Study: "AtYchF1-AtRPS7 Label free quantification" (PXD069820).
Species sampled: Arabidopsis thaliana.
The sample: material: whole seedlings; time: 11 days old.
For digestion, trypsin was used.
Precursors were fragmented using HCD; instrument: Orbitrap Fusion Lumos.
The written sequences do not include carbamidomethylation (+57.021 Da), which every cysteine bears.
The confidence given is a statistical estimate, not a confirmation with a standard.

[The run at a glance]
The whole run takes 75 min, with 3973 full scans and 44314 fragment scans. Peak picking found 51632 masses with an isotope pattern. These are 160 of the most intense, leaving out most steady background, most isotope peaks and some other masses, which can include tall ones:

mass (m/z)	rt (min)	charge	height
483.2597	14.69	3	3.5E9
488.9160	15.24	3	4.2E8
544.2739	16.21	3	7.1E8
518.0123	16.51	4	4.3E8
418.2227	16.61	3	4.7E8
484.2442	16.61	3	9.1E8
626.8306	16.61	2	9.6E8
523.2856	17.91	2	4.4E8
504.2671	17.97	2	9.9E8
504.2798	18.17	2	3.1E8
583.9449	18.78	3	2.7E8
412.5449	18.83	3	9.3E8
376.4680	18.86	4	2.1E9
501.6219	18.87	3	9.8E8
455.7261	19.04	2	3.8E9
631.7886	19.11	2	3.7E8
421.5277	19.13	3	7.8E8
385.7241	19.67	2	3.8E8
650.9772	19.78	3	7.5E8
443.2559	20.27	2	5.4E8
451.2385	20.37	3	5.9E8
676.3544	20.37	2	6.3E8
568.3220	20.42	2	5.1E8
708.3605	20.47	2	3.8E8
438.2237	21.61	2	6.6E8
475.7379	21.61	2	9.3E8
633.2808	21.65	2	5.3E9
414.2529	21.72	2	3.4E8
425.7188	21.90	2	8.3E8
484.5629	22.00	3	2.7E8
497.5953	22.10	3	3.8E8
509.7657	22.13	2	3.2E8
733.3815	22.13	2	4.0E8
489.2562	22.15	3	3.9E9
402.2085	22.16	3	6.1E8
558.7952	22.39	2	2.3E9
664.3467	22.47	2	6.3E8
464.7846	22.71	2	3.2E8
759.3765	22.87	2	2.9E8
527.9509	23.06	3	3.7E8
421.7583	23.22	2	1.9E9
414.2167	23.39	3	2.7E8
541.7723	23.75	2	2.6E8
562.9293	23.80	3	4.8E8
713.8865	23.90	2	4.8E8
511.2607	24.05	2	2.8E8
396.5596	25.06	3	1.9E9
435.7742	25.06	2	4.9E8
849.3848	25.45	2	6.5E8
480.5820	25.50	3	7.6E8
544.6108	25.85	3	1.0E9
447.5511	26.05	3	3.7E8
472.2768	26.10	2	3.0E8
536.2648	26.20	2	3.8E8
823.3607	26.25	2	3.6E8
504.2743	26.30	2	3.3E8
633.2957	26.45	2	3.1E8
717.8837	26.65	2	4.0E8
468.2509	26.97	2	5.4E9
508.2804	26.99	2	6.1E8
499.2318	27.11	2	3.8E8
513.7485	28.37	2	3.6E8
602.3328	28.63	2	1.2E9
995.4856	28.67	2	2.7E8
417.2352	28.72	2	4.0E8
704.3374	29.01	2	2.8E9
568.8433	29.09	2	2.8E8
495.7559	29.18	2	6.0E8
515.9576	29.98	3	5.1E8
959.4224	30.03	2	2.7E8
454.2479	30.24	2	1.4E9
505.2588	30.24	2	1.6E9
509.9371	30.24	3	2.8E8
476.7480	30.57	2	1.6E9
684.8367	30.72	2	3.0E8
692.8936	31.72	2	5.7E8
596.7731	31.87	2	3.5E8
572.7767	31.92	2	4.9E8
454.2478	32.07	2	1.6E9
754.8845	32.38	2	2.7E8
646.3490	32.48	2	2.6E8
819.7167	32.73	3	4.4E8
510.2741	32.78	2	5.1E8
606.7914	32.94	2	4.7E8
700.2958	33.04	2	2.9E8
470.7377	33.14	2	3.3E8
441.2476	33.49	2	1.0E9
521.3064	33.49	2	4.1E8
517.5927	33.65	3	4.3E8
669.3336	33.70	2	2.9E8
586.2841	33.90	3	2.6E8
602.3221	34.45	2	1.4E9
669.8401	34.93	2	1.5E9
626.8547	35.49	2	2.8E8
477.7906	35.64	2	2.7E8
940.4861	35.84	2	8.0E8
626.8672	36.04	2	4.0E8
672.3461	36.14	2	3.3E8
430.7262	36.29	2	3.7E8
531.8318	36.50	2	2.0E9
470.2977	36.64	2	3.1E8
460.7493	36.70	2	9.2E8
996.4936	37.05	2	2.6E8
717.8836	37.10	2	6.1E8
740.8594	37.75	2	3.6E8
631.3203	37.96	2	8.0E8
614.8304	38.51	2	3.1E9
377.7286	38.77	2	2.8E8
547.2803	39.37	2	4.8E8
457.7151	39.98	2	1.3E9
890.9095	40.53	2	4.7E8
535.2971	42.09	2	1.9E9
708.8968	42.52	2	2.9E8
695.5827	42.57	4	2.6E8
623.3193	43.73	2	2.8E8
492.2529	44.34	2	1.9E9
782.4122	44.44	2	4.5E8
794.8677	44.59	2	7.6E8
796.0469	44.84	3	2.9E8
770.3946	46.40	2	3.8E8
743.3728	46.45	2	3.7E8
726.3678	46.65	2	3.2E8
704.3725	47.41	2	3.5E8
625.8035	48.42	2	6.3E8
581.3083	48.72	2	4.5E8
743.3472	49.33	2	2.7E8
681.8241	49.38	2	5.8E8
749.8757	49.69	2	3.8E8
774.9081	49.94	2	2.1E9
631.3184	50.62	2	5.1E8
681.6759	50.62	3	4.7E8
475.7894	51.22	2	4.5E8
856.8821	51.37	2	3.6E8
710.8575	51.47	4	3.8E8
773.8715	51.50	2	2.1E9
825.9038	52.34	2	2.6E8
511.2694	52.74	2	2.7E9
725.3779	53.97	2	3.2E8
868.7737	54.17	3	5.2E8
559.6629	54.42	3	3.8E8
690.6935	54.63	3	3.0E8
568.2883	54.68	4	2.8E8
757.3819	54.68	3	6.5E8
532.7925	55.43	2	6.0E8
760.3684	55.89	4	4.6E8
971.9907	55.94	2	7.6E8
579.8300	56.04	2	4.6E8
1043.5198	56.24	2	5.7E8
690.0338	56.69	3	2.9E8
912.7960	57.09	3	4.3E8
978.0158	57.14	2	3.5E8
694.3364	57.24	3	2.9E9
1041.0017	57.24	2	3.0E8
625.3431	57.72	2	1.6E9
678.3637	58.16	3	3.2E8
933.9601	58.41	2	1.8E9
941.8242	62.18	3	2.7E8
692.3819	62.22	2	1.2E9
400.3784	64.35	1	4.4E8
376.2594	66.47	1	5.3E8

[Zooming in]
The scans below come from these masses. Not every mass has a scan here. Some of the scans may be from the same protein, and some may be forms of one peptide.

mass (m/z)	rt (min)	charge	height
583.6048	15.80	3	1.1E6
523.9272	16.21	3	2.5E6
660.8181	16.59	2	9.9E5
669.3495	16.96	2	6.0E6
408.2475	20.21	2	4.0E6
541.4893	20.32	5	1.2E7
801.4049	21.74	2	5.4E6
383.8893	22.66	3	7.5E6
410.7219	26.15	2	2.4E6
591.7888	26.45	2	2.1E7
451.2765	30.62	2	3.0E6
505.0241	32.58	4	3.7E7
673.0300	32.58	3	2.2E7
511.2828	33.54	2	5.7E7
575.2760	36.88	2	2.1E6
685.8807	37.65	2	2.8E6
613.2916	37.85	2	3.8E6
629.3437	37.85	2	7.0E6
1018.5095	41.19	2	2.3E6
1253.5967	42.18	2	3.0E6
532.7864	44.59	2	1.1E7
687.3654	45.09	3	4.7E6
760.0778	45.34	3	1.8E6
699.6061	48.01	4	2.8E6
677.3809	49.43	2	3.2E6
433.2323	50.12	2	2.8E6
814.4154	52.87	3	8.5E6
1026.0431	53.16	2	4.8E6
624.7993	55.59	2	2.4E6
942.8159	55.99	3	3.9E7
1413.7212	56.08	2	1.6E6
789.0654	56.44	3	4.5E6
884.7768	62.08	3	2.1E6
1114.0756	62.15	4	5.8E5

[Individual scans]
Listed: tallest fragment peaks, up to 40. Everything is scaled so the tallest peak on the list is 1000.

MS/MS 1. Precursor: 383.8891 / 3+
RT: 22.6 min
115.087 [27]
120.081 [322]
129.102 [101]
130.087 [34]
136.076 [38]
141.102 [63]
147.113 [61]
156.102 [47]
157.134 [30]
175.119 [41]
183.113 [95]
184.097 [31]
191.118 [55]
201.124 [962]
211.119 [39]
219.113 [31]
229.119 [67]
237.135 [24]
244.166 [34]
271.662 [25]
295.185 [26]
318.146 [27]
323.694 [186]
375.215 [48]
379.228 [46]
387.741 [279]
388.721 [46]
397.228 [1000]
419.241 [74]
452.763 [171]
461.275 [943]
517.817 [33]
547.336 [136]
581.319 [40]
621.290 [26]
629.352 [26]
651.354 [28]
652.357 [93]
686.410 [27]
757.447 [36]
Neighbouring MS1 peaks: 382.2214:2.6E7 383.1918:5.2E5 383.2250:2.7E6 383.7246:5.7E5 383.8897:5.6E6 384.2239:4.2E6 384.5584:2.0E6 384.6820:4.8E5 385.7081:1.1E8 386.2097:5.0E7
Best candidate: DLFARPFRK [firm, 99%]
Marked peaks: {"120.08": "immonium F", "129.10": "y(1)-H2O", "130.09": "y(1)-NH3", "147.11": "y(1)", "191.12": "int FA-CO", "201.12": "a(2)", "219.11": "int FA", "229.12": "b(2)", "375.22": "int FAR", "379.23": "y(6)-NH3(2+)", "387.74": "y(6)(2+)", "452.76": "y(7)-NH3(2+)", "461.28": "y(7)(2+)", "517.82": "y(8)(2+)", "547.34": "y(4)", "686.41": "y(5)-NH3", "757.45": "y(6)-NH3"}

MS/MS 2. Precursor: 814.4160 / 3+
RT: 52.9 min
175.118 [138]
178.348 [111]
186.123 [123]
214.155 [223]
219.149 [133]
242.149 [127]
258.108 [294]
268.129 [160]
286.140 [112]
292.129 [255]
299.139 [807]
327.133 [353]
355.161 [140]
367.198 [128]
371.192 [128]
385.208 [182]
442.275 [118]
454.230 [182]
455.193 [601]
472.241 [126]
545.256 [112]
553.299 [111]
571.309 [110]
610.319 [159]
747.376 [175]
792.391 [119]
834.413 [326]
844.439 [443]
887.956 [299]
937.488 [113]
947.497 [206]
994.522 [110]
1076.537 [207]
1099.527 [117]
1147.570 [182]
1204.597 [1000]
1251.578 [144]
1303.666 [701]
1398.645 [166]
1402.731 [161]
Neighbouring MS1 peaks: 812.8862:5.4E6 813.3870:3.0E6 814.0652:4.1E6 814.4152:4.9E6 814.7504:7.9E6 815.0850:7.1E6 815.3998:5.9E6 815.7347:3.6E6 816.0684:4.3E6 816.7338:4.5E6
Best candidate: YYQIVSPSTVVGAEISHNFTTK [firm, 99%]
Marked peaks: {"214.16": "int QI-CO", "242.15": "int QI", "258.11": "int GAE", "268.13": "int PST-H2O", "286.14": "int PST", "292.13": "int YQ", "299.14": "a(2)", "327.13": "b(2)", "371.19": "int VSPS", "385.21": "int PSTV", "455.19": "b(3)", "610.32": "y(5)", "747.38": "y(6)", "834.41": "y(7)", "844.44": "y(16)(2+)", "887.96": "y(17)(2+)", "937.49": "y(18)(2+)", "947.50": "y(8)", "1076.54": "y(9)", "1147.57": "y(10)", "1204.60": "y(11)", "1303.67": "y(12)", "1402.73": "y(13)"}

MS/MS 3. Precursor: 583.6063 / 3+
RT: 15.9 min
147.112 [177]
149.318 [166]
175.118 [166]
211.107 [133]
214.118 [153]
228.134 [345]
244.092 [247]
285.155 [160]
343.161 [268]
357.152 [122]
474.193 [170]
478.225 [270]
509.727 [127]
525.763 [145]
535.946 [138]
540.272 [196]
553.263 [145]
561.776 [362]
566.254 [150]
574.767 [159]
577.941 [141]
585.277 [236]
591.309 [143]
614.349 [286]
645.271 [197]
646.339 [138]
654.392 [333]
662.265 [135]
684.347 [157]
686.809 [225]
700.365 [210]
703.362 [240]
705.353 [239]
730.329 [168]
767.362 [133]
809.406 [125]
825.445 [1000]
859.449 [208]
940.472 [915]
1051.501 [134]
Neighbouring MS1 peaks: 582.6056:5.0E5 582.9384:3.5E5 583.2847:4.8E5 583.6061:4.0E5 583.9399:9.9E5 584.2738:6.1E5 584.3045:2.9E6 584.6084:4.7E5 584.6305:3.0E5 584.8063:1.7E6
Best candidate: SQDHHGPMGVNEIAEK [good, 90%]
Marked peaks: {"147.11": "y(1)", "474.19": "b(9)(2+)", "645.27": "b(12)(2+)", "662.27": "b(6)", "703.36": "y(6)", "767.36": "y(14)(2+)", "859.45": "y(8)"}
Another precursor seems to contribute: VQDPNPELQK, 2+, precursor 584.30. Ions: b(2) 228.13, b(3) 343.16, y(5) 614.35, y(7) 825.45, y(8) 940.47

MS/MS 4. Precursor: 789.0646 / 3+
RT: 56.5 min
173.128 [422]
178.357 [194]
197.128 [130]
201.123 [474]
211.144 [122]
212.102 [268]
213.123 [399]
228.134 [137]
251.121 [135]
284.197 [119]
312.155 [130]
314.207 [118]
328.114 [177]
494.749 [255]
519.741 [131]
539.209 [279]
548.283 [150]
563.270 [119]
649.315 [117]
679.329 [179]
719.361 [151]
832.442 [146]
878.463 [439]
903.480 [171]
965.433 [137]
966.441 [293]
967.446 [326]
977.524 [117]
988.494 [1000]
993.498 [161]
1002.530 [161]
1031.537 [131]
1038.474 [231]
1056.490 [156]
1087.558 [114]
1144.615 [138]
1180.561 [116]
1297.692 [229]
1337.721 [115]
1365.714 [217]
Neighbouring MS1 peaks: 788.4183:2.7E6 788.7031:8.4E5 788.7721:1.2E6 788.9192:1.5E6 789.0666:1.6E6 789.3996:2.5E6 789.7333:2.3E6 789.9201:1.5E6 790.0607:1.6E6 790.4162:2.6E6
Best candidate: SLLTDPNPDDPLVPEIAHMYK [good, 90%]
Marked peaks: {"173.13": "a(2)", "201.12": "b(2)", "314.21": "b(3)", "328.11": "int PDD", "494.75": "y(8)(2+)", "539.21": "int PNPDD", "548.28": "int PEIAH", "649.32": "y(5)", "967.45": "y(17)-NH3(2+)", "988.49": "y(8)", "1087.56": "y(9)", "1297.69": "y(11)"}

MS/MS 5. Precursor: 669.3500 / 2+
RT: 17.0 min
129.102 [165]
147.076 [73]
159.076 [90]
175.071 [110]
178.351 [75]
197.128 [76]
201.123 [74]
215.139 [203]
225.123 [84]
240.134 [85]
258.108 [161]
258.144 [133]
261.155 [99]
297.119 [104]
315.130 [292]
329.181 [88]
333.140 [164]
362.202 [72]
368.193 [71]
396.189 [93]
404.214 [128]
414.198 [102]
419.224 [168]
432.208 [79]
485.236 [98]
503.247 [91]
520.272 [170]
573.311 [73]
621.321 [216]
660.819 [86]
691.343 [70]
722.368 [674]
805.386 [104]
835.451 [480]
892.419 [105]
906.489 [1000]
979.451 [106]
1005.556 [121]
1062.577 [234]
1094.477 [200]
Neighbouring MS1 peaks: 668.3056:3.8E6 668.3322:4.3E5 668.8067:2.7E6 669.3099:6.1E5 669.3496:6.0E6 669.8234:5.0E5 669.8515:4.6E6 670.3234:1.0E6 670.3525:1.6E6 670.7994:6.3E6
Best candidate: SSTGVAITTTGTNK [firm, 99%]
Marked peaks: {"129.10": "y(1)-H2O", "147.08": "a(2)", "159.08": "int TG", "175.07": "b(2)", "197.13": "int IT-H2O", "215.14": "int IT", "240.13": "int TGV-H2O", "258.11": "b(3)-H2O", "258.14": "int TGV", "261.16": "y(2)", "315.13": "b(4)-H2O", "329.18": "int TGVA", "333.14": "b(4)", "362.20": "y(3)", "404.21": "a(5)", "414.20": "b(5)-H2O", "419.22": "y(4)", "432.21": "b(5)", "485.24": "b(6)-H2O", "503.25": "b(6)", "520.27": "y(5)", "573.31": "y(12)-H2O(2+)", "621.32": "y(6)", "722.37": "y(7)", "835.45": "y(8)", "906.49": "y(9)", "1005.56": "y(10)", "1062.58": "y(11)"}

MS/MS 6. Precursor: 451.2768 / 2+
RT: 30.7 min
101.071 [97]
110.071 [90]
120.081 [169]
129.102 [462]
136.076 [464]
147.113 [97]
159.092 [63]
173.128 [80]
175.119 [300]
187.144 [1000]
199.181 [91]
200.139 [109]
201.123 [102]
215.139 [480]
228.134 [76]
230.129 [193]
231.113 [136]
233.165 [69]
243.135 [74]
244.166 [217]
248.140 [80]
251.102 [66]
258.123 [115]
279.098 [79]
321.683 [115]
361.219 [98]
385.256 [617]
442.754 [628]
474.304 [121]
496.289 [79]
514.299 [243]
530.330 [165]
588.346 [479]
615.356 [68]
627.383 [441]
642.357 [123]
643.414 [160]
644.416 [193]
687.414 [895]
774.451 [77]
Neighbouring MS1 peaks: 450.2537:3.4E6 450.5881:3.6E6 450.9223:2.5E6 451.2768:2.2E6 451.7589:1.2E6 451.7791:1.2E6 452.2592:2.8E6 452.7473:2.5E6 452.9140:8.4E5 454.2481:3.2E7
Best candidate: TLVNLSVR [firm, 99%]
Marked peaks: {"175.12": "y(1)", "187.14": "a(2)", "215.14": "b(2)", "361.22": "y(3)", "474.30": "y(4)", "588.35": "y(5)", "687.41": "y(6)"}
Another precursor seems to contribute: QFLEPIR, 2+, precursor 451.76. Ions: y(3) 385.26, y(4) 514.30, y(5) 627.38, y(6) 774.45

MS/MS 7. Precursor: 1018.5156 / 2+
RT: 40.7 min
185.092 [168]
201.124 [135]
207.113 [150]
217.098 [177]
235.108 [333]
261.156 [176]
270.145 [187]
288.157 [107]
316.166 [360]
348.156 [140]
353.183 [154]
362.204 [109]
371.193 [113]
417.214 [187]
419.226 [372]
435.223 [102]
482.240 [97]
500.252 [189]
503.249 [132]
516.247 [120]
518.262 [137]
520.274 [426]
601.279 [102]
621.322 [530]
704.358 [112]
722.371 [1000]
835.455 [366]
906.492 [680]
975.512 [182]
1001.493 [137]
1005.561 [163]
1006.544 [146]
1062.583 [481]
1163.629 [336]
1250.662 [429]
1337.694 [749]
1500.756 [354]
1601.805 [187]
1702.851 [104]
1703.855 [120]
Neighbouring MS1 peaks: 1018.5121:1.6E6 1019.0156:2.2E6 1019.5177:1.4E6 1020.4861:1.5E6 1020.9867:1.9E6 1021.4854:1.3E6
Compared with scan 5, the neutral mass is about 698.33 Da heavier. Recurring here: that scan's y(4), y(5), y(6), y(7), y(8), y(9), y(10) and y(11).
Best candidate: FSVTTYSSTGVAITTTGTNK [firm, 99%]
Marked peaks: {"201.12": "int VT", "207.11": "a(2)", "217.10": "b(2)-H2O", "235.11": "b(2)", "261.16": "y(2)", "270.15": "int SVT-H2O", "288.16": "int SVT", "316.17": "b(3)-H2O", "362.20": "y(3)", "417.21": "b(4)-H2O", "419.23": "y(4)", "435.22": "b(4)", "503.25": "y(5)-NH3", "518.26": "b(5)-H2O", "520.27": "y(5)", "621.32": "y(6)", "704.36": "y(7)-H2O", "722.37": "y(7)", "835.46": "y(8)", "906.49": "y(9)", "1005.56": "y(10)", "1062.58": "y(11)", "1163.63": "y(12)", "1250.66": "y(13)", "1337.69": "y(14)", "1500.76": "y(15)", "1601.81": "y(16)", "1702.85": "y(17)", "1703.86": "y(17) isotope"}

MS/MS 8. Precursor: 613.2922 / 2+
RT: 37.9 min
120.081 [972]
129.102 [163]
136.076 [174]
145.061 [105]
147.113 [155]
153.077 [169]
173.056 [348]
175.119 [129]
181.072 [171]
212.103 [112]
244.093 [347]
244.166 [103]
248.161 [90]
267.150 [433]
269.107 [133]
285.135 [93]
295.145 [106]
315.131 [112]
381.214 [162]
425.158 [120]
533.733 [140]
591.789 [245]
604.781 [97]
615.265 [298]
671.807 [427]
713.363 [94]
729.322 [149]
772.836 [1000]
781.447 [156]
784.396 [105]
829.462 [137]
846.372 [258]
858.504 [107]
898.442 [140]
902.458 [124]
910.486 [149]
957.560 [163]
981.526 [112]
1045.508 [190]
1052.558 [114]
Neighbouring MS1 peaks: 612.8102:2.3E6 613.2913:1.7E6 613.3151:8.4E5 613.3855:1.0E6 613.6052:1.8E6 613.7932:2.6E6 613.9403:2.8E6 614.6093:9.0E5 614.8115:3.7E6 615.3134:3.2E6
Best candidate: (carb)-HFNAGFNFTK [good, 90%]
Marked peaks: {"120.08": "immonium F", "129.10": "y(1)-H2O", "147.11": "y(1)", "153.08": "a(1)", "181.07": "b(1)", "248.16": "y(2)", "425.16": "b(3)-NH3", "604.78": "prec-NH3(2+)", "713.36": "y(6)", "784.40": "y(7)", "898.44": "y(8)", "1045.51": "y(9)"}

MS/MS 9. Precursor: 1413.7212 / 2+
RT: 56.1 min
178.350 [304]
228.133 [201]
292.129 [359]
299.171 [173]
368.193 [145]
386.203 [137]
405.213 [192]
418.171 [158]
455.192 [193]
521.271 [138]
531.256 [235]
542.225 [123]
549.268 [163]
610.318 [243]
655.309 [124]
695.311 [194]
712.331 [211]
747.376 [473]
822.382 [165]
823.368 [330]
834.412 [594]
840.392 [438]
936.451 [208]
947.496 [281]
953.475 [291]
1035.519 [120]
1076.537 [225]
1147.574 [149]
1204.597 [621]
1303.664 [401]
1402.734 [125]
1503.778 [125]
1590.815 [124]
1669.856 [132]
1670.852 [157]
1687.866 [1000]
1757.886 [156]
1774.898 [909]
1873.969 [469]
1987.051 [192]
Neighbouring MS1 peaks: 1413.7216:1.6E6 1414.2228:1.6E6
Against scan 2, this peptide measures about 385.20 Da heavier. Recurring here: that scan's y(6), y(7), y(8), y(9), y(10), y(11), y(12) and y(13). Moved by the same mass: scan 2's b(2) to 712.33 (b(6) here), b(3) to 840.39 (b(7) here).
Best candidate: LNASYYQIVSPSTVVGAEISHNFTTK [firm, 99%]
Marked peaks: {"228.13": "b(2)", "292.13": "int YQ", "299.17": "b(3)", "368.19": "b(4)-H2O", "386.20": "b(4)", "405.21": "int YQI", "455.19": "int YYQ", "521.27": "a(5)", "531.26": "b(5)-H2O", "542.23": "int SYYQ", "549.27": "b(5)", "610.32": "y(5)", "712.33": "b(6)", "747.38": "y(6)", "822.38": "b(7)-H2O", "823.37": "b(7)-NH3", "834.41": "y(7)", "840.39": "b(7)", "936.45": "b(8)-NH3", "947.50": "y(8)", "953.48": "b(8)", "1035.52": "b(9)-NH3", "1076.54": "y(9)", "1147.57": "y(10)", "1204.60": "y(11)", "1303.66": "y(12)", "1402.73": "y(13)", "1503.78": "y(14)", "1590.82": "y(15)", "1669.86": "y(16)-H2O", "1670.85": "y(16)-NH3", "1687.87": "y(16)", "1757.89": "y(17)-NH3", "1774.90": "y(17)", "1873.97": "y(18)", "1987.05": "y(19)"}

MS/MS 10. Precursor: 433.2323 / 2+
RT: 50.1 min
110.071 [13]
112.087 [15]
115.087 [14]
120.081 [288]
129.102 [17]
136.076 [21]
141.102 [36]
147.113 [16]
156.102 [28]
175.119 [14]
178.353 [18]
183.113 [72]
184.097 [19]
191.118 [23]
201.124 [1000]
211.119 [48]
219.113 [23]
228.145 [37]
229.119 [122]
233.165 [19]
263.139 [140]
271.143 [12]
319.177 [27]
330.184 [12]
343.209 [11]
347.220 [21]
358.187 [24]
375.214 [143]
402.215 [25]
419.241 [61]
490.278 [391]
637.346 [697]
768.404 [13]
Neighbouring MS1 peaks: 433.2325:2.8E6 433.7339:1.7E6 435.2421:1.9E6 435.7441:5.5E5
Relative to scan 1, this peptide measures about 284.20 Da lighter. Recurring here: that scan's b(2). Moved by the same mass, divided by the ion's charge: scan 1's y(4) to 263.14 (y(2) here), y(7)(2+) to 319.18 (y(5)(2+) here).
Best candidate: DLFARPF [good, 95%]
Marked peaks: {"112.09": "immonium R-NH3", "120.08": "immonium F", "191.12": "int FA-CO", "201.12": "a(2)", "219.11": "int FA", "228.15": "int AR", "229.12": "b(2)", "263.14": "y(2)", "319.18": "y(5)(2+)", "375.21": "int FAR", "402.22": "y(3)-NH3", "419.24": "y(3)", "490.28": "y(4)", "637.35": "y(5)"}

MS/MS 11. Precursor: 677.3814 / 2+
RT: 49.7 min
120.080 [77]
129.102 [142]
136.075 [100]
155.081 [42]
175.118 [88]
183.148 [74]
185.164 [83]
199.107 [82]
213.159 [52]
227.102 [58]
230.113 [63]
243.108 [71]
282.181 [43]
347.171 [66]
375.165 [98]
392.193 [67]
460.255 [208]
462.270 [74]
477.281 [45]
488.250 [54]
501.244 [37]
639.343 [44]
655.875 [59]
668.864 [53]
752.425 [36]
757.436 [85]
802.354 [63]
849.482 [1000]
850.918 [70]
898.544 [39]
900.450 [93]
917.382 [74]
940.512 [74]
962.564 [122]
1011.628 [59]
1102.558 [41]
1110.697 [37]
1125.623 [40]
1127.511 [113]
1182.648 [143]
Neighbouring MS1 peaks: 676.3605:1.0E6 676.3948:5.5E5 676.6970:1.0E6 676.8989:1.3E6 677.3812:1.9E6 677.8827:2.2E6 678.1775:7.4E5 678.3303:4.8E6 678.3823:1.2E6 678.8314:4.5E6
Best candidate: (carb)-KGYIPLSTYLR [fair, 70%]; K(carb)GYIPLSTYLR [speculative, 20%]
The site of the modification is ambiguous.
Marked peaks for the leading candidate: {"136.08": "immonium Y", "175.12": "y(1)", "375.17": "b(3)-NH3", "392.19": "b(3)", "488.25": "b(4)-NH3", "639.34": "y(5)", "668.86": "prec-NH3(2+)", "752.43": "y(6)", "849.48": "y(7)", "962.56": "y(8)", "1125.62": "y(9)", "1182.65": "y(10)"}

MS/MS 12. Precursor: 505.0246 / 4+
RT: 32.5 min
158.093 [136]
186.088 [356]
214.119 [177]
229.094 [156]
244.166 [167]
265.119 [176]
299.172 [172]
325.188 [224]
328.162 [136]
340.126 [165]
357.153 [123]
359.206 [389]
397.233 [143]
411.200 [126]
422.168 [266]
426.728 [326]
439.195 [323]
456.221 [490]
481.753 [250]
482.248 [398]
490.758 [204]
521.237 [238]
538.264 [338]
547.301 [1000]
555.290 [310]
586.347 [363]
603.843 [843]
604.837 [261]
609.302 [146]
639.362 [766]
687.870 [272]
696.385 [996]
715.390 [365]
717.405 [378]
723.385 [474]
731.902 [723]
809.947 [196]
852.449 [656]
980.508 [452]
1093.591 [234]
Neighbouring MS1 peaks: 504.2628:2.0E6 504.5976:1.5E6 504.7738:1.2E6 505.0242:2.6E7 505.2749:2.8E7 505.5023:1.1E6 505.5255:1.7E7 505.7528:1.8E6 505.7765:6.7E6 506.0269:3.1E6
Best candidate: VNNAGVANALIQHEWRPK [firm, 99%]
Marked peaks: {"158.09": "int NA-CO", "186.09": "int NA", "214.12": "b(2)", "229.09": "int NN", "244.17": "y(2)", "299.17": "int NAL", "328.16": "b(3)", "357.15": "int NNAG", "426.73": "y(6)(2+)", "439.20": "b(5)-NH3", "456.22": "b(5)", "481.75": "y(7)-H2O(2+)", "482.25": "y(7)-NH3(2+)", "490.76": "y(7)(2+)", "538.26": "b(6)-NH3", "547.30": "y(8)(2+)", "555.29": "b(6)", "586.35": "y(4)", "603.84": "y(9)(2+)", "609.30": "b(7)-NH3", "639.36": "y(10)(2+)", "687.87": "y(11)-NH3(2+)", "696.39": "y(11)(2+)", "715.39": "y(5)", "723.39": "y(12)-NH3(2+)", "731.90": "y(12)(2+)", "809.95": "y(14)(2+)", "852.45": "y(6)", "980.51": "y(7)", "1093.59": "y(8)"}

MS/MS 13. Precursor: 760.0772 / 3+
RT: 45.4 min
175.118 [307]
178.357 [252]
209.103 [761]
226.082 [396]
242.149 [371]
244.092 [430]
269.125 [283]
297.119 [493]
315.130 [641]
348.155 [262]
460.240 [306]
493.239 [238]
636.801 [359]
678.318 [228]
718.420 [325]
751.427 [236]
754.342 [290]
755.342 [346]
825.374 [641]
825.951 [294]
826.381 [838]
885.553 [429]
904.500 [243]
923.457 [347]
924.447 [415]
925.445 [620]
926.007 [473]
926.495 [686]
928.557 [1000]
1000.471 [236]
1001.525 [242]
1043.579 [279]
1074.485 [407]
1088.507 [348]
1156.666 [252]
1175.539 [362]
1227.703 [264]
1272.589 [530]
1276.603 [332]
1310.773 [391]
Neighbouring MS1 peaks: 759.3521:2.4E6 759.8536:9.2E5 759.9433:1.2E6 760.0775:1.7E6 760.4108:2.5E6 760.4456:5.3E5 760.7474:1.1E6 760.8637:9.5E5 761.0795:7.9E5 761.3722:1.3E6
Best candidate: ENAITVGTQHALDPLTTVK(carb)AR [fair, 80%]
Marked peaks: {"175.12": "y(1)", "226.08": "b(2)-H2O", "244.09": "b(2)", "297.12": "b(3)-H2O", "315.13": "b(3)", "718.42": "y(6)", "825.95": "y(15)(2+)", "926.01": "y(17)(2+)", "928.56": "y(8)", "1043.58": "y(9)", "1156.67": "y(10)", "1227.70": "y(11)"}

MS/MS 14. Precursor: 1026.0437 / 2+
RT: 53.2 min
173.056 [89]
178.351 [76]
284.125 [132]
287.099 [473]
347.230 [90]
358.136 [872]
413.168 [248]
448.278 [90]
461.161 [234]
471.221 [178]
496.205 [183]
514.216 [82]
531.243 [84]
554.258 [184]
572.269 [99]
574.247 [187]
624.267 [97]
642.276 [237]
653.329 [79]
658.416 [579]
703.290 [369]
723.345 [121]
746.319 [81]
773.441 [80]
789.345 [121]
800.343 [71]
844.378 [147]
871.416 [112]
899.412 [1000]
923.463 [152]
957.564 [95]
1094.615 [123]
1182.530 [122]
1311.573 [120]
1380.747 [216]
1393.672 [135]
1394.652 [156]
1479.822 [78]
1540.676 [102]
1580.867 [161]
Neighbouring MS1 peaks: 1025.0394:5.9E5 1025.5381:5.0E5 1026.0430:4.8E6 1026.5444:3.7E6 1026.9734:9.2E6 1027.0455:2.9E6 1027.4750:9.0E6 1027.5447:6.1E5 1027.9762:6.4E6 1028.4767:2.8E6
Best candidate: (carb)-ENAITVGTQHALDPLTTVK [good, 90%]
Marked peaks: {"173.06": "b(1)", "287.10": "b(2)", "347.23": "y(3)", "358.14": "b(3)", "448.28": "y(4)", "471.22": "b(4)", "554.26": "b(5)-H2O", "572.27": "b(5)", "653.33": "b(6)-H2O", "658.42": "y(6)", "773.44": "y(7)", "957.56": "y(9)", "1094.62": "y(10)", "1380.75": "y(13)", "1393.67": "b(13)", "1479.82": "y(14)", "1580.87": "y(15)"}

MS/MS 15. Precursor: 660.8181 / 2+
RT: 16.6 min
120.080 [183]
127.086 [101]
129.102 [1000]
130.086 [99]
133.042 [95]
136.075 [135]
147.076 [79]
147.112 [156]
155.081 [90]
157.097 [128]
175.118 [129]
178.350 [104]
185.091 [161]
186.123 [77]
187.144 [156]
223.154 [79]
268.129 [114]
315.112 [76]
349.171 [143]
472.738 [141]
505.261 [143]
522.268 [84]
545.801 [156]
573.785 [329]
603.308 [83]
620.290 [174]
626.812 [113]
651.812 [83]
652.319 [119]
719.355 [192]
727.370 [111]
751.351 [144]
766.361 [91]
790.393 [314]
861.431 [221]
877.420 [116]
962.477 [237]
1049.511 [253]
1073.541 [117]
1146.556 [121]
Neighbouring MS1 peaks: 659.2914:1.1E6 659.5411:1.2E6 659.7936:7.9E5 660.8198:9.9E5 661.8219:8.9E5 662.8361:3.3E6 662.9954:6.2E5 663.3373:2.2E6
Best candidate: SSPSTAAVDGVSDK [firm, 99%]
Marked peaks: {"129.10": "y(1)-H2O", "130.09": "y(1)-NH3", "147.08": "a(2)", "147.11": "y(1)", "157.10": "int GV", "185.09": "int SP", "349.17": "y(3)", "472.74": "y(10)-H2O(2+)", "505.26": "y(5)", "573.79": "y(12)(2+)", "620.29": "y(6)", "651.81": "prec-H2O(2+)", "652.32": "prec-H2O(2+) isotope", "719.36": "y(7)", "790.39": "y(8)", "861.43": "y(9)", "962.48": "y(10)", "1049.51": "y(11)", "1146.56": "y(12)"}

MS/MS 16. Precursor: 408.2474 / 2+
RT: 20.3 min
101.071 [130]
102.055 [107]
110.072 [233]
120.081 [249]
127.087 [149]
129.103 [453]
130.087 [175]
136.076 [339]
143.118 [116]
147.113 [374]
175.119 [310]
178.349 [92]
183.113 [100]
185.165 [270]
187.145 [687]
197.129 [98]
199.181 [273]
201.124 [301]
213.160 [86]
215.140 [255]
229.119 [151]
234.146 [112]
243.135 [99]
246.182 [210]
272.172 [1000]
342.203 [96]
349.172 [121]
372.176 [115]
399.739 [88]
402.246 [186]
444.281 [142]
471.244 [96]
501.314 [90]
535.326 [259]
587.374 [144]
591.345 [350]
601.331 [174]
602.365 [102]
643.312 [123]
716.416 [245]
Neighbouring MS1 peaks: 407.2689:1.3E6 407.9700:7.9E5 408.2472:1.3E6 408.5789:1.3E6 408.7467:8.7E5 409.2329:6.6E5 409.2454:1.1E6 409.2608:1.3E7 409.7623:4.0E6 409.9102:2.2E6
Best candidate: VEELVVK [firm, 99%]
Marked peaks: {"102.06": "immonium E", "129.10": "y(1)-H2O", "130.09": "y(1)-NH3", "147.11": "y(1)", "201.12": "a(2)", "229.12": "b(2)", "246.18": "y(2)", "342.20": "int ELV", "372.18": "int EEL", "399.74": "prec-NH3(2+)", "471.24": "b(4)", "587.37": "y(5)", "716.42": "y(6)"}

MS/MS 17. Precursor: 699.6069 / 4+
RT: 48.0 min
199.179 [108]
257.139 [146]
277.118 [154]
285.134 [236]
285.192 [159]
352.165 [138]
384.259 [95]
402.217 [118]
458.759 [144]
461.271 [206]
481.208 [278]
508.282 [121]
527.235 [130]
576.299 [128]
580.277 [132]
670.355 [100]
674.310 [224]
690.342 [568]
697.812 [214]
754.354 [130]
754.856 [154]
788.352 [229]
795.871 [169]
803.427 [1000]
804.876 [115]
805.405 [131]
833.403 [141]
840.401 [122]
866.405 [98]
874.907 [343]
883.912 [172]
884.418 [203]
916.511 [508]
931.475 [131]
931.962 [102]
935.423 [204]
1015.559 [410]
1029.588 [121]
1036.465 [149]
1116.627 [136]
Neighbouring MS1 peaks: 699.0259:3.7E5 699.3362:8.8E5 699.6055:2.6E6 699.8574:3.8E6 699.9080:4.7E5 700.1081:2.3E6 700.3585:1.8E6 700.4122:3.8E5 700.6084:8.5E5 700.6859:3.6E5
Best candidate: HFNAGFNFTKDDLTASLILNDKGEK [firm, 99%]
Marked peaks: {"257.14": "a(2)", "285.13": "b(2)", "402.22": "y(7)(2+)", "458.76": "y(8)(2+)", "461.27": "y(4)", "527.24": "b(5)", "576.30": "y(5)", "674.31": "b(6)", "690.34": "y(6)", "697.81": "b(12)(2+)", "754.35": "b(13)(2+)", "754.86": "b(13)(2+) isotope", "788.35": "b(7)", "795.87": "b(14)-H2O(2+)", "803.43": "y(7)", "804.88": "b(14)(2+)", "840.40": "b(15)(2+)", "874.91": "b(16)-H2O(2+)", "883.91": "b(16)(2+)", "884.42": "b(16)(2+) isotope", "916.51": "y(8)", "935.42": "b(8)", "1029.59": "y(9)", "1036.47": "b(9)", "1116.63": "y(10)"}

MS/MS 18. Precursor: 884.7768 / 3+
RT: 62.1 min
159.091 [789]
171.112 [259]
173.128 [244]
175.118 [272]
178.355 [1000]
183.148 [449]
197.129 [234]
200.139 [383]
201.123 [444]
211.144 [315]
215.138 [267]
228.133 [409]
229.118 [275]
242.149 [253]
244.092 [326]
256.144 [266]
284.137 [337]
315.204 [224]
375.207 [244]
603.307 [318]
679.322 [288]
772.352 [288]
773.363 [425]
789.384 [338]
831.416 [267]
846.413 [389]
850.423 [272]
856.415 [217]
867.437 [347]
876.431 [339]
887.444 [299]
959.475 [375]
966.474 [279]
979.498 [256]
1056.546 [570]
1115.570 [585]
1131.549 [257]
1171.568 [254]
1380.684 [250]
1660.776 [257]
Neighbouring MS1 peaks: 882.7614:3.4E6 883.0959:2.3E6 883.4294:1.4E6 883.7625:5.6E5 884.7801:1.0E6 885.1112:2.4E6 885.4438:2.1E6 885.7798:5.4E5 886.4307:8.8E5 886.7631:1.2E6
Best candidate: no reliable match

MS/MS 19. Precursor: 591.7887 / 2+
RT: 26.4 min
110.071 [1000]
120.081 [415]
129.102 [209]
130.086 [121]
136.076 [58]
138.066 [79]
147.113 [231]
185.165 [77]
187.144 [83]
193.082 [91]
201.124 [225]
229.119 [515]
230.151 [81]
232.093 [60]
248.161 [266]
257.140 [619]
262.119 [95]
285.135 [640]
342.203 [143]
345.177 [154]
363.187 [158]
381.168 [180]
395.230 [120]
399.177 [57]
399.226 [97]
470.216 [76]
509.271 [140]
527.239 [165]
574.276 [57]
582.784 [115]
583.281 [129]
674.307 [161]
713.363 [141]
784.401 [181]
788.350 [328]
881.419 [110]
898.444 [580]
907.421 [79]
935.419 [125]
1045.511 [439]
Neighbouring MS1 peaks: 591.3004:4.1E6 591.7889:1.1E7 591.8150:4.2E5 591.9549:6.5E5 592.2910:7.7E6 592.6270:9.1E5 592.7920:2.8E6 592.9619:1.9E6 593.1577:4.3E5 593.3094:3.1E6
Relative to scan 8, the neutral mass is about 43.01 Da lighter. The peaks in common include scan 8's y(1), y(2), y(6), y(7), y(8) and y(9).
Best candidate: HFNAGFNFTK [firm, 99%]
Marked peaks: {"110.07": "immonium H", "120.08": "immonium F", "129.10": "y(1)-H2O", "130.09": "y(1)-NH3", "147.11": "y(1)", "230.15": "y(2)-H2O", "248.16": "y(2)", "257.14": "a(2)", "262.12": "int FN", "285.14": "b(2)", "381.17": "b(3)-H2O", "395.23": "y(3)", "399.18": "b(3)", "470.22": "b(4)", "509.27": "y(4)", "527.24": "b(5)", "582.78": "prec-H2O(2+)", "583.28": "prec-NH3(2+)", "674.31": "b(6)", "713.36": "y(6)", "784.40": "y(7)", "788.35": "b(7)", "881.42": "y(8)-NH3", "898.44": "y(8)", "907.42": "a(8)", "935.42": "b(8)", "1045.51": "y(9)"}

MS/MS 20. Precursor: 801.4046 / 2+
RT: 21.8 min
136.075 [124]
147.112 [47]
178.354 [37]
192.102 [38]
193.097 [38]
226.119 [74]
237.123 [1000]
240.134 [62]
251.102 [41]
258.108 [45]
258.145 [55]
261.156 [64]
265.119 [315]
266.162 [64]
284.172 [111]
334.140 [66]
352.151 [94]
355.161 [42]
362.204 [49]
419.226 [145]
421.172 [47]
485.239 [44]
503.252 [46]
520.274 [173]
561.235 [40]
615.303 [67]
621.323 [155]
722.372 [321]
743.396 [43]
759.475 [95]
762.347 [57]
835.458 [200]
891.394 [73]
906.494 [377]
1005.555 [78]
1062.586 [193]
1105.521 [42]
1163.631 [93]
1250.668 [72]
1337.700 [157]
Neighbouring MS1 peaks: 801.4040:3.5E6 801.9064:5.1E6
Compared with scan 5, this peptide measures about 264.11 Da heavier. Recurring here: that scan's y(4), y(5), y(6), y(7), y(8), y(9), y(10) and y(11).
Best candidate: TYSSTGVAITTTGTNK [firm, 99%]
Marked peaks: {"136.08": "immonium Y", "147.11": "y(1)", "237.12": "a(2)", "240.13": "int TGV-H2O", "251.10": "int YS", "258.15": "int TGV", "261.16": "y(2)", "265.12": "b(2)", "334.14": "b(3)-H2O", "352.15": "b(3)", "362.20": "y(3)", "419.23": "y(4)", "421.17": "b(4)-H2O", "503.25": "y(5)-NH3", "520.27": "y(5)", "621.32": "y(6)", "722.37": "y(7)", "835.46": "y(8)", "906.49": "y(9)", "1005.56": "y(10)", "1062.59": "y(11)", "1163.63": "y(12)", "1250.67": "y(13)", "1337.70": "y(14)"}

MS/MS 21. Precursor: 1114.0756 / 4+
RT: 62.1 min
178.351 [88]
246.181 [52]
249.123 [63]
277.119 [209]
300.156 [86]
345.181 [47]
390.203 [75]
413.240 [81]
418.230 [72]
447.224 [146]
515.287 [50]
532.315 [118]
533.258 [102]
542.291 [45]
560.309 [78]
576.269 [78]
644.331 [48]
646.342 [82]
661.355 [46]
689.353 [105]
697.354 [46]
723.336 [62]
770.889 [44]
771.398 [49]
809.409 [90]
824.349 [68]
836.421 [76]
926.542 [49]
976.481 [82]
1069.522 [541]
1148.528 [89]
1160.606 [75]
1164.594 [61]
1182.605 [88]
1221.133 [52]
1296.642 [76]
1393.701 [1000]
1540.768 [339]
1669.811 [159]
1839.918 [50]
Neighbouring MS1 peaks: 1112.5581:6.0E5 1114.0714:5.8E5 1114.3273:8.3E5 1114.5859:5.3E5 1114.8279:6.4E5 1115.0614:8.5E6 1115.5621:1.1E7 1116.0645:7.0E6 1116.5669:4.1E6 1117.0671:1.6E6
Best candidate: unidentified
Part of the spectrum fits: FELGLEFPNLPYYIDGDVK, 2+, precursor 1115.06. Ions: y(2) 246.18, b(2) 277.12, b(3) 390.20, y(4) 418.23, b(4) 447.22, y(5) 533.26, b(5) 560.31, y(6) 646.34, b(6) 689.35, y(7) 809.41, b(7) 836.42, y(9) 1069.52, b(10) 1160.61, y(10) 1182.61, y(11) 1296.64, y(12) 1393.70, y(13) 1540.77, y(14) 1669.81, y(16) 1839.92

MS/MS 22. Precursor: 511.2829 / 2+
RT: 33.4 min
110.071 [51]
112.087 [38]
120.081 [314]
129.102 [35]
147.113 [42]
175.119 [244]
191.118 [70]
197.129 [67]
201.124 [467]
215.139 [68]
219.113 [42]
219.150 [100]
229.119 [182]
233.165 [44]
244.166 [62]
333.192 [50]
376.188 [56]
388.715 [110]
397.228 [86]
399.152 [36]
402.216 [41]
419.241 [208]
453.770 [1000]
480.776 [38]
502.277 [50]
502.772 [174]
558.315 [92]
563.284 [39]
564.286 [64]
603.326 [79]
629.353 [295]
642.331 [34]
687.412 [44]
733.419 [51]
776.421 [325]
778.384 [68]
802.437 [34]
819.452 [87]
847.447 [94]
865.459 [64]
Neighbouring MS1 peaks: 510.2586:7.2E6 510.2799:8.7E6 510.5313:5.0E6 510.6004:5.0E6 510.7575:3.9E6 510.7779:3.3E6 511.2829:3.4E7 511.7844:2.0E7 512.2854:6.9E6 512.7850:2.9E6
Relative to scan 1, the neutral mass is about 128.09 Da lighter. The peaks in common include scan 1's b(2). Moved by the same mass, divided by the ion's charge: that scan's y(4) to 419.24 (y(3) here), y(7)(2+) to 397.23 (y(6)(2+) here), y(8)(2+) to 453.77 (y(7)(2+) here).
Best candidate: DLFARPFR [firm, 99%]
Marked peaks: {"112.09": "immonium R-NH3", "120.08": "immonium F", "175.12": "y(1)", "191.12": "int FA-CO", "201.12": "a(2)", "219.11": "int FA", "229.12": "b(2)", "376.19": "b(3)", "388.72": "y(6)-NH3(2+)", "397.23": "y(6)(2+)", "402.22": "y(3)-NH3", "419.24": "y(3)", "453.77": "y(7)(2+)", "502.28": "prec-H2O(2+)", "502.77": "prec-NH3(2+)", "558.32": "y(4)-NH3", "603.33": "b(5)", "629.35": "y(5)-NH3", "776.42": "y(6)-NH3", "819.45": "a(7)", "847.45": "b(7)"}

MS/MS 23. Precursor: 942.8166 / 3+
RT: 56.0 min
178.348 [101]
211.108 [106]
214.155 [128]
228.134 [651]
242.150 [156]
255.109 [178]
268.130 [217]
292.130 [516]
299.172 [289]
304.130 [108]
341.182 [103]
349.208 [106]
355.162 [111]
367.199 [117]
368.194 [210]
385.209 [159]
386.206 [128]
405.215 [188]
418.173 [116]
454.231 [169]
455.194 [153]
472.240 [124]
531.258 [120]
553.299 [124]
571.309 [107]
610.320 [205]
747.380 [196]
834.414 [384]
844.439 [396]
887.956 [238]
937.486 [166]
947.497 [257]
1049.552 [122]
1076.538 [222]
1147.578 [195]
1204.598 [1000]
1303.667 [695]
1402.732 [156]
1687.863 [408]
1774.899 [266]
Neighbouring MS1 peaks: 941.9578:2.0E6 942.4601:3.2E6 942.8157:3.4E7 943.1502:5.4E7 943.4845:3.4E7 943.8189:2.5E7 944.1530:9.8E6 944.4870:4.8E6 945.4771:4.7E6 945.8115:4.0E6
The same neutral mass as scan 9, at another charge and at about the same time. Recurring here: scan 9's y(8), y(9), y(10), y(11), y(12), y(13), y(16) and y(17).
Best candidate: LNASYYQIVSPSTVVGAEISHNFTTK [firm, 99%]
Marked peaks: {"211.11": "b(2)-NH3", "214.16": "int QI-CO", "228.13": "b(2)", "242.15": "int QI", "292.13": "int YQ", "299.17": "b(3)", "349.21": "y(3)", "368.19": "b(4)-H2O", "385.21": "int PSTV", "386.21": "b(4)", "405.22": "int YQI", "455.19": "int YYQ", "531.26": "b(5)-H2O", "610.32": "y(5)", "747.38": "y(6)", "834.41": "y(7)", "844.44": "y(16)(2+)", "887.96": "y(17)(2+)", "937.49": "y(18)(2+)", "947.50": "y(8)", "1049.55": "y(20)-NH3(2+)", "1076.54": "y(9)", "1147.58": "y(10)", "1204.60": "y(11)", "1303.67": "y(12)", "1402.73": "y(13)", "1687.86": "y(16)", "1774.90": "y(17)"}

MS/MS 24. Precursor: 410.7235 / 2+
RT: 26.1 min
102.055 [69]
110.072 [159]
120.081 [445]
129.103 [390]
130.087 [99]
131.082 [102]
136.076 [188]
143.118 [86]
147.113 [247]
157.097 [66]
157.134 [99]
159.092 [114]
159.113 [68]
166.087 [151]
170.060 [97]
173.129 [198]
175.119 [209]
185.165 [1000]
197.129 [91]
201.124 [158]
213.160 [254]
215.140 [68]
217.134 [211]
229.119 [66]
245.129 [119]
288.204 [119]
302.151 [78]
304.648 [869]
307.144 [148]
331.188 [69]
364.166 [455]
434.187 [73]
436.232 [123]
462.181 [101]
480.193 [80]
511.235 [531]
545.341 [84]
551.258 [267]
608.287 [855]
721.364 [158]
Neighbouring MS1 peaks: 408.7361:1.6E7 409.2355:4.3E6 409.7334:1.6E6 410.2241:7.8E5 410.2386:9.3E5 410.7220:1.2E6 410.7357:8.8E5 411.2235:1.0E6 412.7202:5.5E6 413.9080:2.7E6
Best candidate: VLPFGCK [firm, 99%]
Marked peaks: {"120.08": "immonium F", "129.10": "y(1)-H2O", "130.09": "y(1)-NH3", "147.11": "y(1)", "185.17": "a(2)", "213.16": "b(2)", "217.13": "int PF-CO", "245.13": "int PF", "302.15": "int PFG", "304.65": "y(5)(2+)", "307.14": "y(2)", "364.17": "y(3)", "462.18": "int PFGC", "511.24": "y(4)", "608.29": "y(5)"}

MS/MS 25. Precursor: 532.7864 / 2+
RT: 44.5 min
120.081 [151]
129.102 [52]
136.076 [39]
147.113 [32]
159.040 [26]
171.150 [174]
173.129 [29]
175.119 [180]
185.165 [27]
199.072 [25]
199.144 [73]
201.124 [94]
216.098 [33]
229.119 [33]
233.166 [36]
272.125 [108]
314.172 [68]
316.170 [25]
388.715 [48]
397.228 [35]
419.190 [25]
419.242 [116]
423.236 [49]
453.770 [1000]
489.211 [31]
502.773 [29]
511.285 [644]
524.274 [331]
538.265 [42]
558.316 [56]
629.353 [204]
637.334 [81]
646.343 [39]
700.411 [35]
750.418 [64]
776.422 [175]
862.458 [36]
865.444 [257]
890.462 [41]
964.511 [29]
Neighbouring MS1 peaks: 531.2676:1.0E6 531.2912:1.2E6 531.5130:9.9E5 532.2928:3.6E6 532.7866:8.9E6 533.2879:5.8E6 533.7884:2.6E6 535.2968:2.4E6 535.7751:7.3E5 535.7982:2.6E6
Compared with scan 22, the neutral mass is about 43.01 Da heavier. The peaks in common include scan 22's y(1), y(3), y(6)(2+) and y(7)(2+). Shifted by that mass: scan 22's b(2) to 272.13, b(3) to 419.19, b(7) to 890.46.
Best candidate: (carb)-DLFARPFR [good, 85%]
Marked peaks: {"120.08": "immonium F", "159.04": "b(1)", "175.12": "y(1)", "272.13": "b(2)", "388.72": "y(6)-NH3(2+)", "397.23": "y(6)(2+)", "419.19": "b(3)", "419.24": "y(3)", "453.77": "y(7)(2+)", "524.27": "prec-NH3(2+)", "558.32": "y(4)-NH3", "629.35": "y(5)-NH3", "776.42": "y(6)-NH3", "862.46": "a(7)", "890.46": "b(7)"}

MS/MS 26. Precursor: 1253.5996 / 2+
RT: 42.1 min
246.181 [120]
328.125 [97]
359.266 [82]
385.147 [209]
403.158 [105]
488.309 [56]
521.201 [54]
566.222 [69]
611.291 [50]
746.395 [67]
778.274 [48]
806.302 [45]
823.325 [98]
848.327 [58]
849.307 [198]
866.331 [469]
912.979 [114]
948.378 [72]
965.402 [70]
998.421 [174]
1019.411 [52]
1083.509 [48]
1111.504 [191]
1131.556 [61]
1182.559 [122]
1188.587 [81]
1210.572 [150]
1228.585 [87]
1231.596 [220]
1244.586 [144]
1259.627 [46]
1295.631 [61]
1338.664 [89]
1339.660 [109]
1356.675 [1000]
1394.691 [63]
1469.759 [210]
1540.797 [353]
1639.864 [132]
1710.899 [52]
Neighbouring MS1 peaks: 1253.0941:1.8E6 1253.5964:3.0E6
Best candidate: none found

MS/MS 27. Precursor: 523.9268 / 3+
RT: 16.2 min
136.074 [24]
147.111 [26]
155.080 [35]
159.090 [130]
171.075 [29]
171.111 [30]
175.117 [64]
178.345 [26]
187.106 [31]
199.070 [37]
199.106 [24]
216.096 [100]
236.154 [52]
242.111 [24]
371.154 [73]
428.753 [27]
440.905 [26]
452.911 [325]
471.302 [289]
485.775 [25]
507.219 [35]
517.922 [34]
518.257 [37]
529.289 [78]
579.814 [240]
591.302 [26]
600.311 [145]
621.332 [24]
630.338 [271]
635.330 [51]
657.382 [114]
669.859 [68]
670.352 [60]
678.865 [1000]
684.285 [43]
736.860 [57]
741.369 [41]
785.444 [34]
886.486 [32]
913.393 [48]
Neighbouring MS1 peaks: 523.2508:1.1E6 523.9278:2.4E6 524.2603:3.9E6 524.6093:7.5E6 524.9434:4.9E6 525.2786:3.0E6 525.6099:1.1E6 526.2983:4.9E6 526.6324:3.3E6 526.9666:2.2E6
Best candidate: PGSEPSETQWPAKR [firm, 99%]
Marked peaks: {"155.08": "b(2)", "159.09": "immonium W", "175.12": "y(1)", "236.15": "y(4)(2+)", "242.11": "b(3)", "371.15": "b(4)", "471.30": "y(4)", "517.92": "prec-H2O(3+)", "518.26": "prec-NH3(3+)", "591.30": "y(10)-H2O(2+)", "600.31": "y(10)(2+)", "657.38": "y(5)", "684.29": "b(7)", "736.86": "y(13)(2+)", "785.44": "y(6)", "886.49": "y(7)", "913.39": "b(9)"}

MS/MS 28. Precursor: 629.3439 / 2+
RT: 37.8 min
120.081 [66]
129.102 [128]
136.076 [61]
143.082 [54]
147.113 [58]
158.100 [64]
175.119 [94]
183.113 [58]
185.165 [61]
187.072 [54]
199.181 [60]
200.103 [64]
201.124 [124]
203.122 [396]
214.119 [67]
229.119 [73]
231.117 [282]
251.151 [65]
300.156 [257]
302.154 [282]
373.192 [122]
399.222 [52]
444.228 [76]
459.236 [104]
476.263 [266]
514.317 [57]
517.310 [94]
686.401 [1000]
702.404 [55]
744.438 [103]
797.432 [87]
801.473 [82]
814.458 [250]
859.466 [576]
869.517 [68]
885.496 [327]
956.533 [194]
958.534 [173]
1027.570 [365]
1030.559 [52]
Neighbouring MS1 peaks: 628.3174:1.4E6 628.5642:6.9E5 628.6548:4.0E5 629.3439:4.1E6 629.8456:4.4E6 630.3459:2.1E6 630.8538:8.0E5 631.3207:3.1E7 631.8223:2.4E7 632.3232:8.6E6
Best candidate: MVAAAQPIPGFR [firm, 99%]
Marked peaks: {"120.08": "immonium F", "143.08": "int AA", "175.12": "y(1)", "200.10": "int AQ", "203.12": "a(2)", "214.12": "int AAA", "231.12": "b(2)", "302.15": "b(3)", "373.19": "b(4)", "399.22": "y(7)-NH3(2+)", "444.23": "b(5)", "459.24": "y(4)-NH3", "476.26": "y(4)", "686.40": "y(6)", "797.43": "y(7)-NH3", "814.46": "y(7)", "885.50": "y(8)", "956.53": "y(9)", "1027.57": "y(10)"}

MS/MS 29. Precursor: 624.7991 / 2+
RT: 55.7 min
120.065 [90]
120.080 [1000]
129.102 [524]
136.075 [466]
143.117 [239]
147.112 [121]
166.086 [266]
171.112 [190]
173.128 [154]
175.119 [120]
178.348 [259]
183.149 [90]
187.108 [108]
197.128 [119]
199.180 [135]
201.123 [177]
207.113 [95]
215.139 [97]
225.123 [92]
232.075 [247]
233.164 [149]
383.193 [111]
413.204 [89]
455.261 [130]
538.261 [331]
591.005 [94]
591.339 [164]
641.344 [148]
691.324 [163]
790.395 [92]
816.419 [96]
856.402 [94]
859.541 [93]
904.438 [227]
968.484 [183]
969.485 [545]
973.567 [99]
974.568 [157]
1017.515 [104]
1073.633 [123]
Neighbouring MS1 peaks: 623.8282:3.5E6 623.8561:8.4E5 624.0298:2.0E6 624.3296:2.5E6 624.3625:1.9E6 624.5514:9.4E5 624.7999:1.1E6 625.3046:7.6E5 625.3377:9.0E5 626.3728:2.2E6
Best candidate: unidentified

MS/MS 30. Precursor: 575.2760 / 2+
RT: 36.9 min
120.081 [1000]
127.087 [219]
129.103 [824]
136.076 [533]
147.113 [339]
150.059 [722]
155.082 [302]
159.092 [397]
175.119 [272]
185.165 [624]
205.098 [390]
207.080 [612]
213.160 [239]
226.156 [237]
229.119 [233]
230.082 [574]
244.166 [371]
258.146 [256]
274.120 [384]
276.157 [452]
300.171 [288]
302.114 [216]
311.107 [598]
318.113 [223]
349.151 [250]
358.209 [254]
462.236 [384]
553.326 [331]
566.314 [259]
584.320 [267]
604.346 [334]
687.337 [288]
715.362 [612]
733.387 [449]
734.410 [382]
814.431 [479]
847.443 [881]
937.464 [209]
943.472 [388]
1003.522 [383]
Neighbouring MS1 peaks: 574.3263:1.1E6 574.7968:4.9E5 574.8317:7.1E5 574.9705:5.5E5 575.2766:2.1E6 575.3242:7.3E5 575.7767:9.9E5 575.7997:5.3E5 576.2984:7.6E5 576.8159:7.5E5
Best candidate: GPKPGFMVEGM [firm, 99%]
Marked peaks: {"120.08": "immonium F", "127.09": "a(2)", "150.06": "y(1)", "155.08": "b(2)", "207.08": "y(2)", "318.11": "y(3)-H2O", "566.31": "b(6)-H2O", "584.32": "b(6)", "715.36": "b(7)", "814.43": "b(8)", "943.47": "b(9)"}

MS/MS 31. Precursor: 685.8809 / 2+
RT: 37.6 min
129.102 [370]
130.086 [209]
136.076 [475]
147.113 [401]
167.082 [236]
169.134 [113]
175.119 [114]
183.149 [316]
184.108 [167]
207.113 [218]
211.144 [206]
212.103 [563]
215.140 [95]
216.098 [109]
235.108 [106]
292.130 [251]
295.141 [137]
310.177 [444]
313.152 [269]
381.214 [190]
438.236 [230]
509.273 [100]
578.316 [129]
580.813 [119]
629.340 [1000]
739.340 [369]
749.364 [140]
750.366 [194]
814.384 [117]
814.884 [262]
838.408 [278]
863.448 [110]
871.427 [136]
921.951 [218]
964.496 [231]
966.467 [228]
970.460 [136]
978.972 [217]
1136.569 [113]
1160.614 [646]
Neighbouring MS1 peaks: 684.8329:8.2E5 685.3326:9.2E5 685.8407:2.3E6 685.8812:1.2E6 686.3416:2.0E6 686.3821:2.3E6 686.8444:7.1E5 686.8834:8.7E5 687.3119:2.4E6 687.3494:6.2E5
Best candidate: LPPVTLGDGISSSK [firm, 99%]
Marked peaks: {"129.10": "y(1)-H2O", "130.09": "y(1)-NH3", "147.11": "y(1)", "183.15": "a(2)", "211.14": "b(2)", "578.32": "y(6)", "580.81": "y(12)(2+)", "629.34": "y(13)(2+)", "750.37": "y(8)", "863.45": "y(9)", "964.50": "y(10)", "1160.61": "y(12)"}
Another precursor seems to contribute: SFGLQVSAAGYDR, 2+, precursor 685.84. Ions: y(1) 175.12, b(2) 235.11, b(3) 292.13, y(7) 739.34, y(8) 838.41, y(9) 966.47, y(11) 1136.57

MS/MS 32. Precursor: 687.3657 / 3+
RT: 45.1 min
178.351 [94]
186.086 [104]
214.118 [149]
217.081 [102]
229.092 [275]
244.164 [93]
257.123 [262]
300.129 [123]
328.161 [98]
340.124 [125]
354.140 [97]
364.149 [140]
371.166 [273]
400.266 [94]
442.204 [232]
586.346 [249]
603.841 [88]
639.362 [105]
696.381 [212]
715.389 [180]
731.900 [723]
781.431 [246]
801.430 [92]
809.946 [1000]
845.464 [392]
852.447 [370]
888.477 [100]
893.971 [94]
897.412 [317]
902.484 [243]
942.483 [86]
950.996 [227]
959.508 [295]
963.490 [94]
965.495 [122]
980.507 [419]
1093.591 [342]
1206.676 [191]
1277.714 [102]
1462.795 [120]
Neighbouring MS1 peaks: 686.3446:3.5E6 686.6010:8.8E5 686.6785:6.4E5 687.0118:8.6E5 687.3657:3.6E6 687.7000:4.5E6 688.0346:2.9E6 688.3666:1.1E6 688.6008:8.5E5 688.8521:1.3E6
Relative to scan 12, this peptide measures about 43.01 Da heavier. Shared peaks include that scan's y(6), y(7), y(8), y(9)(2+), y(10)(2+), y(11)(2+), y(12)(2+) and y(14)(2+). Moved by the same mass: that scan's b(2) to 257.12, b(3) to 371.17.
Best candidate: (carb)-VNNAGVANALIQHEWRPK [good, 85%]
Marked peaks: {"186.09": "int NA", "229.09": "int NN", "244.16": "y(2)", "257.12": "b(2)", "300.13": "int NNA", "354.14": "b(3)-NH3", "371.17": "b(3)", "400.27": "y(3)", "442.20": "b(4)", "586.35": "y(4)", "603.84": "y(9)(2+)", "639.36": "y(10)(2+)", "696.38": "y(11)(2+)", "715.39": "y(5)", "731.90": "y(12)(2+)", "781.43": "y(13)(2+)", "801.43": "y(14)-NH3(2+)", "809.95": "y(14)(2+)", "845.46": "y(15)(2+)", "852.45": "y(6)", "893.97": "y(16)-NH3(2+)", "902.48": "y(16)(2+)", "951.00": "y(17)-NH3(2+)", "959.51": "y(17)(2+)", "980.51": "y(7)", "1093.59": "y(8)", "1206.68": "y(9)", "1277.71": "y(10)", "1462.80": "y(12)"}

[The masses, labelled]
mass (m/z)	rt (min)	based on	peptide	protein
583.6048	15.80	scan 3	SQDHHGPMGVNEIAEK	Dynein beta chain, ciliary protein (Q9LIF6)
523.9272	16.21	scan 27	PGSEPSETQWPAKR	ALATS
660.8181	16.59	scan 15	SSPSTAAVDGVSDK	Dynein beta chain, ciliary protein (Q9LIF6)
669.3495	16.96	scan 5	SSTGVAITTTGTNK	VDAC3
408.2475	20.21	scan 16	VEELVVK	OST1A
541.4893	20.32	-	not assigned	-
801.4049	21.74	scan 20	TYSSTGVAITTTGTNK	VDAC3
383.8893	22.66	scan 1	DLFARPFRK	RPL21A (or a close relative)
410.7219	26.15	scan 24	VLPFGCK	ALATS
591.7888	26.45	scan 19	HFNAGFNFTK	VDAC3
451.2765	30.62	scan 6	TLVNLSVR	OST1A
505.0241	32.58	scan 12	VNNAGVANALIQHEWRPK	VDAC3
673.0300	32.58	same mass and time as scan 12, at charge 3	VNNAGVANALIQHEWRPK	VDAC3
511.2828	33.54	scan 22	DLFARPFR	RPL21A (or a close relative)
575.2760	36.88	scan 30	GPKPGFMVEGM	RPL21A (or a close relative)
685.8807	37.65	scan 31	LPPVTLGDGISSSK	At1g29350/F15D2_27 (Q8W0Z3)
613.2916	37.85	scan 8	(carb)-HFNAGFNFTK	VDAC3
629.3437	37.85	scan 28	MVAAAQPIPGFR	peptidylprolyl isomerase (A0A654EXL8)
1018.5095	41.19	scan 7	FSVTTYSSTGVAITTTGTNK	VDAC3
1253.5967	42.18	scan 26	not assigned	-
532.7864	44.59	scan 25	(carb)-DLFARPFR	RPL21A (or a close relative)
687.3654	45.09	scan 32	(carb)-VNNAGVANALIQHEWRPK	VDAC3
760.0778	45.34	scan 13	ENAITVGTQHALDPLTTVK(carb)AR (uncertain)	VDAC3, if the peptide is right
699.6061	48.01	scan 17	HFNAGFNFTKDDLTASLILNDKGEK	VDAC3
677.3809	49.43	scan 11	(carb)-KGYIPLSTYLR (site uncertain)	RPL21A (or a close relative)
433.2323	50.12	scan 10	DLFARPF	RPL21A (or a close relative)
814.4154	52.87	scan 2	YYQIVSPSTVVGAEISHNFTTK	VDAC3
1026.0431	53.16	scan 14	(carb)-ENAITVGTQHALDPLTTVK	VDAC3
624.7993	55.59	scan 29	not assigned	-
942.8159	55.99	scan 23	LNASYYQIVSPSTVVGAEISHNFTTK	VDAC3
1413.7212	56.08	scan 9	LNASYYQIVSPSTVVGAEISHNFTTK	VDAC3
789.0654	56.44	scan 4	SLLTDPNPDDPLVPEIAHMYK	UBC8 (or a close relative)
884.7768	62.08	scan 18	not assigned	-
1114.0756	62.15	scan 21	not assigned	-

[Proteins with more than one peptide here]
- Scans 1, 10, 11, 22, 25 and 30: 5 peptides of Large ribosomal subunit protein eL21z/eL21y (RPL21A, Q43291). These scans cover residues 13-32 and 134-144 of its 164 residues. Each could also come from a close relative.
- Scans 2, 5, 7, 8, 9, 12, 14, 17, 19, 20, 23 and 32: 9 peptides of Mitochondrial outer membrane protein porin 3 (VDAC3, Q9SMX3). These scans cover residues 29-48, 157-226 and 229-246 of its 274 residues. Scan 13 may belong here too.
- Scans 3 and 15: 2 peptides of Dynein beta chain, ciliary protein (At3g21400, Q9LIF6). These scans cover residues 40-53 and 143-158 of its 188 residues.
- Scans 6 and 16: 2 peptides of Dolichyl-diphosphooligosaccharide--protein glycosyltransferase subunit 1A (OST1A, Q9SFX3). These scans cover residues 91-98 and 552-558 of its 614 residues.
- Scans 24 and 27: 2 peptides of Alanine--tRNA ligase (ALATS, P36428). These scans cover residues 50-63 and 219-225 of its 1003 residues.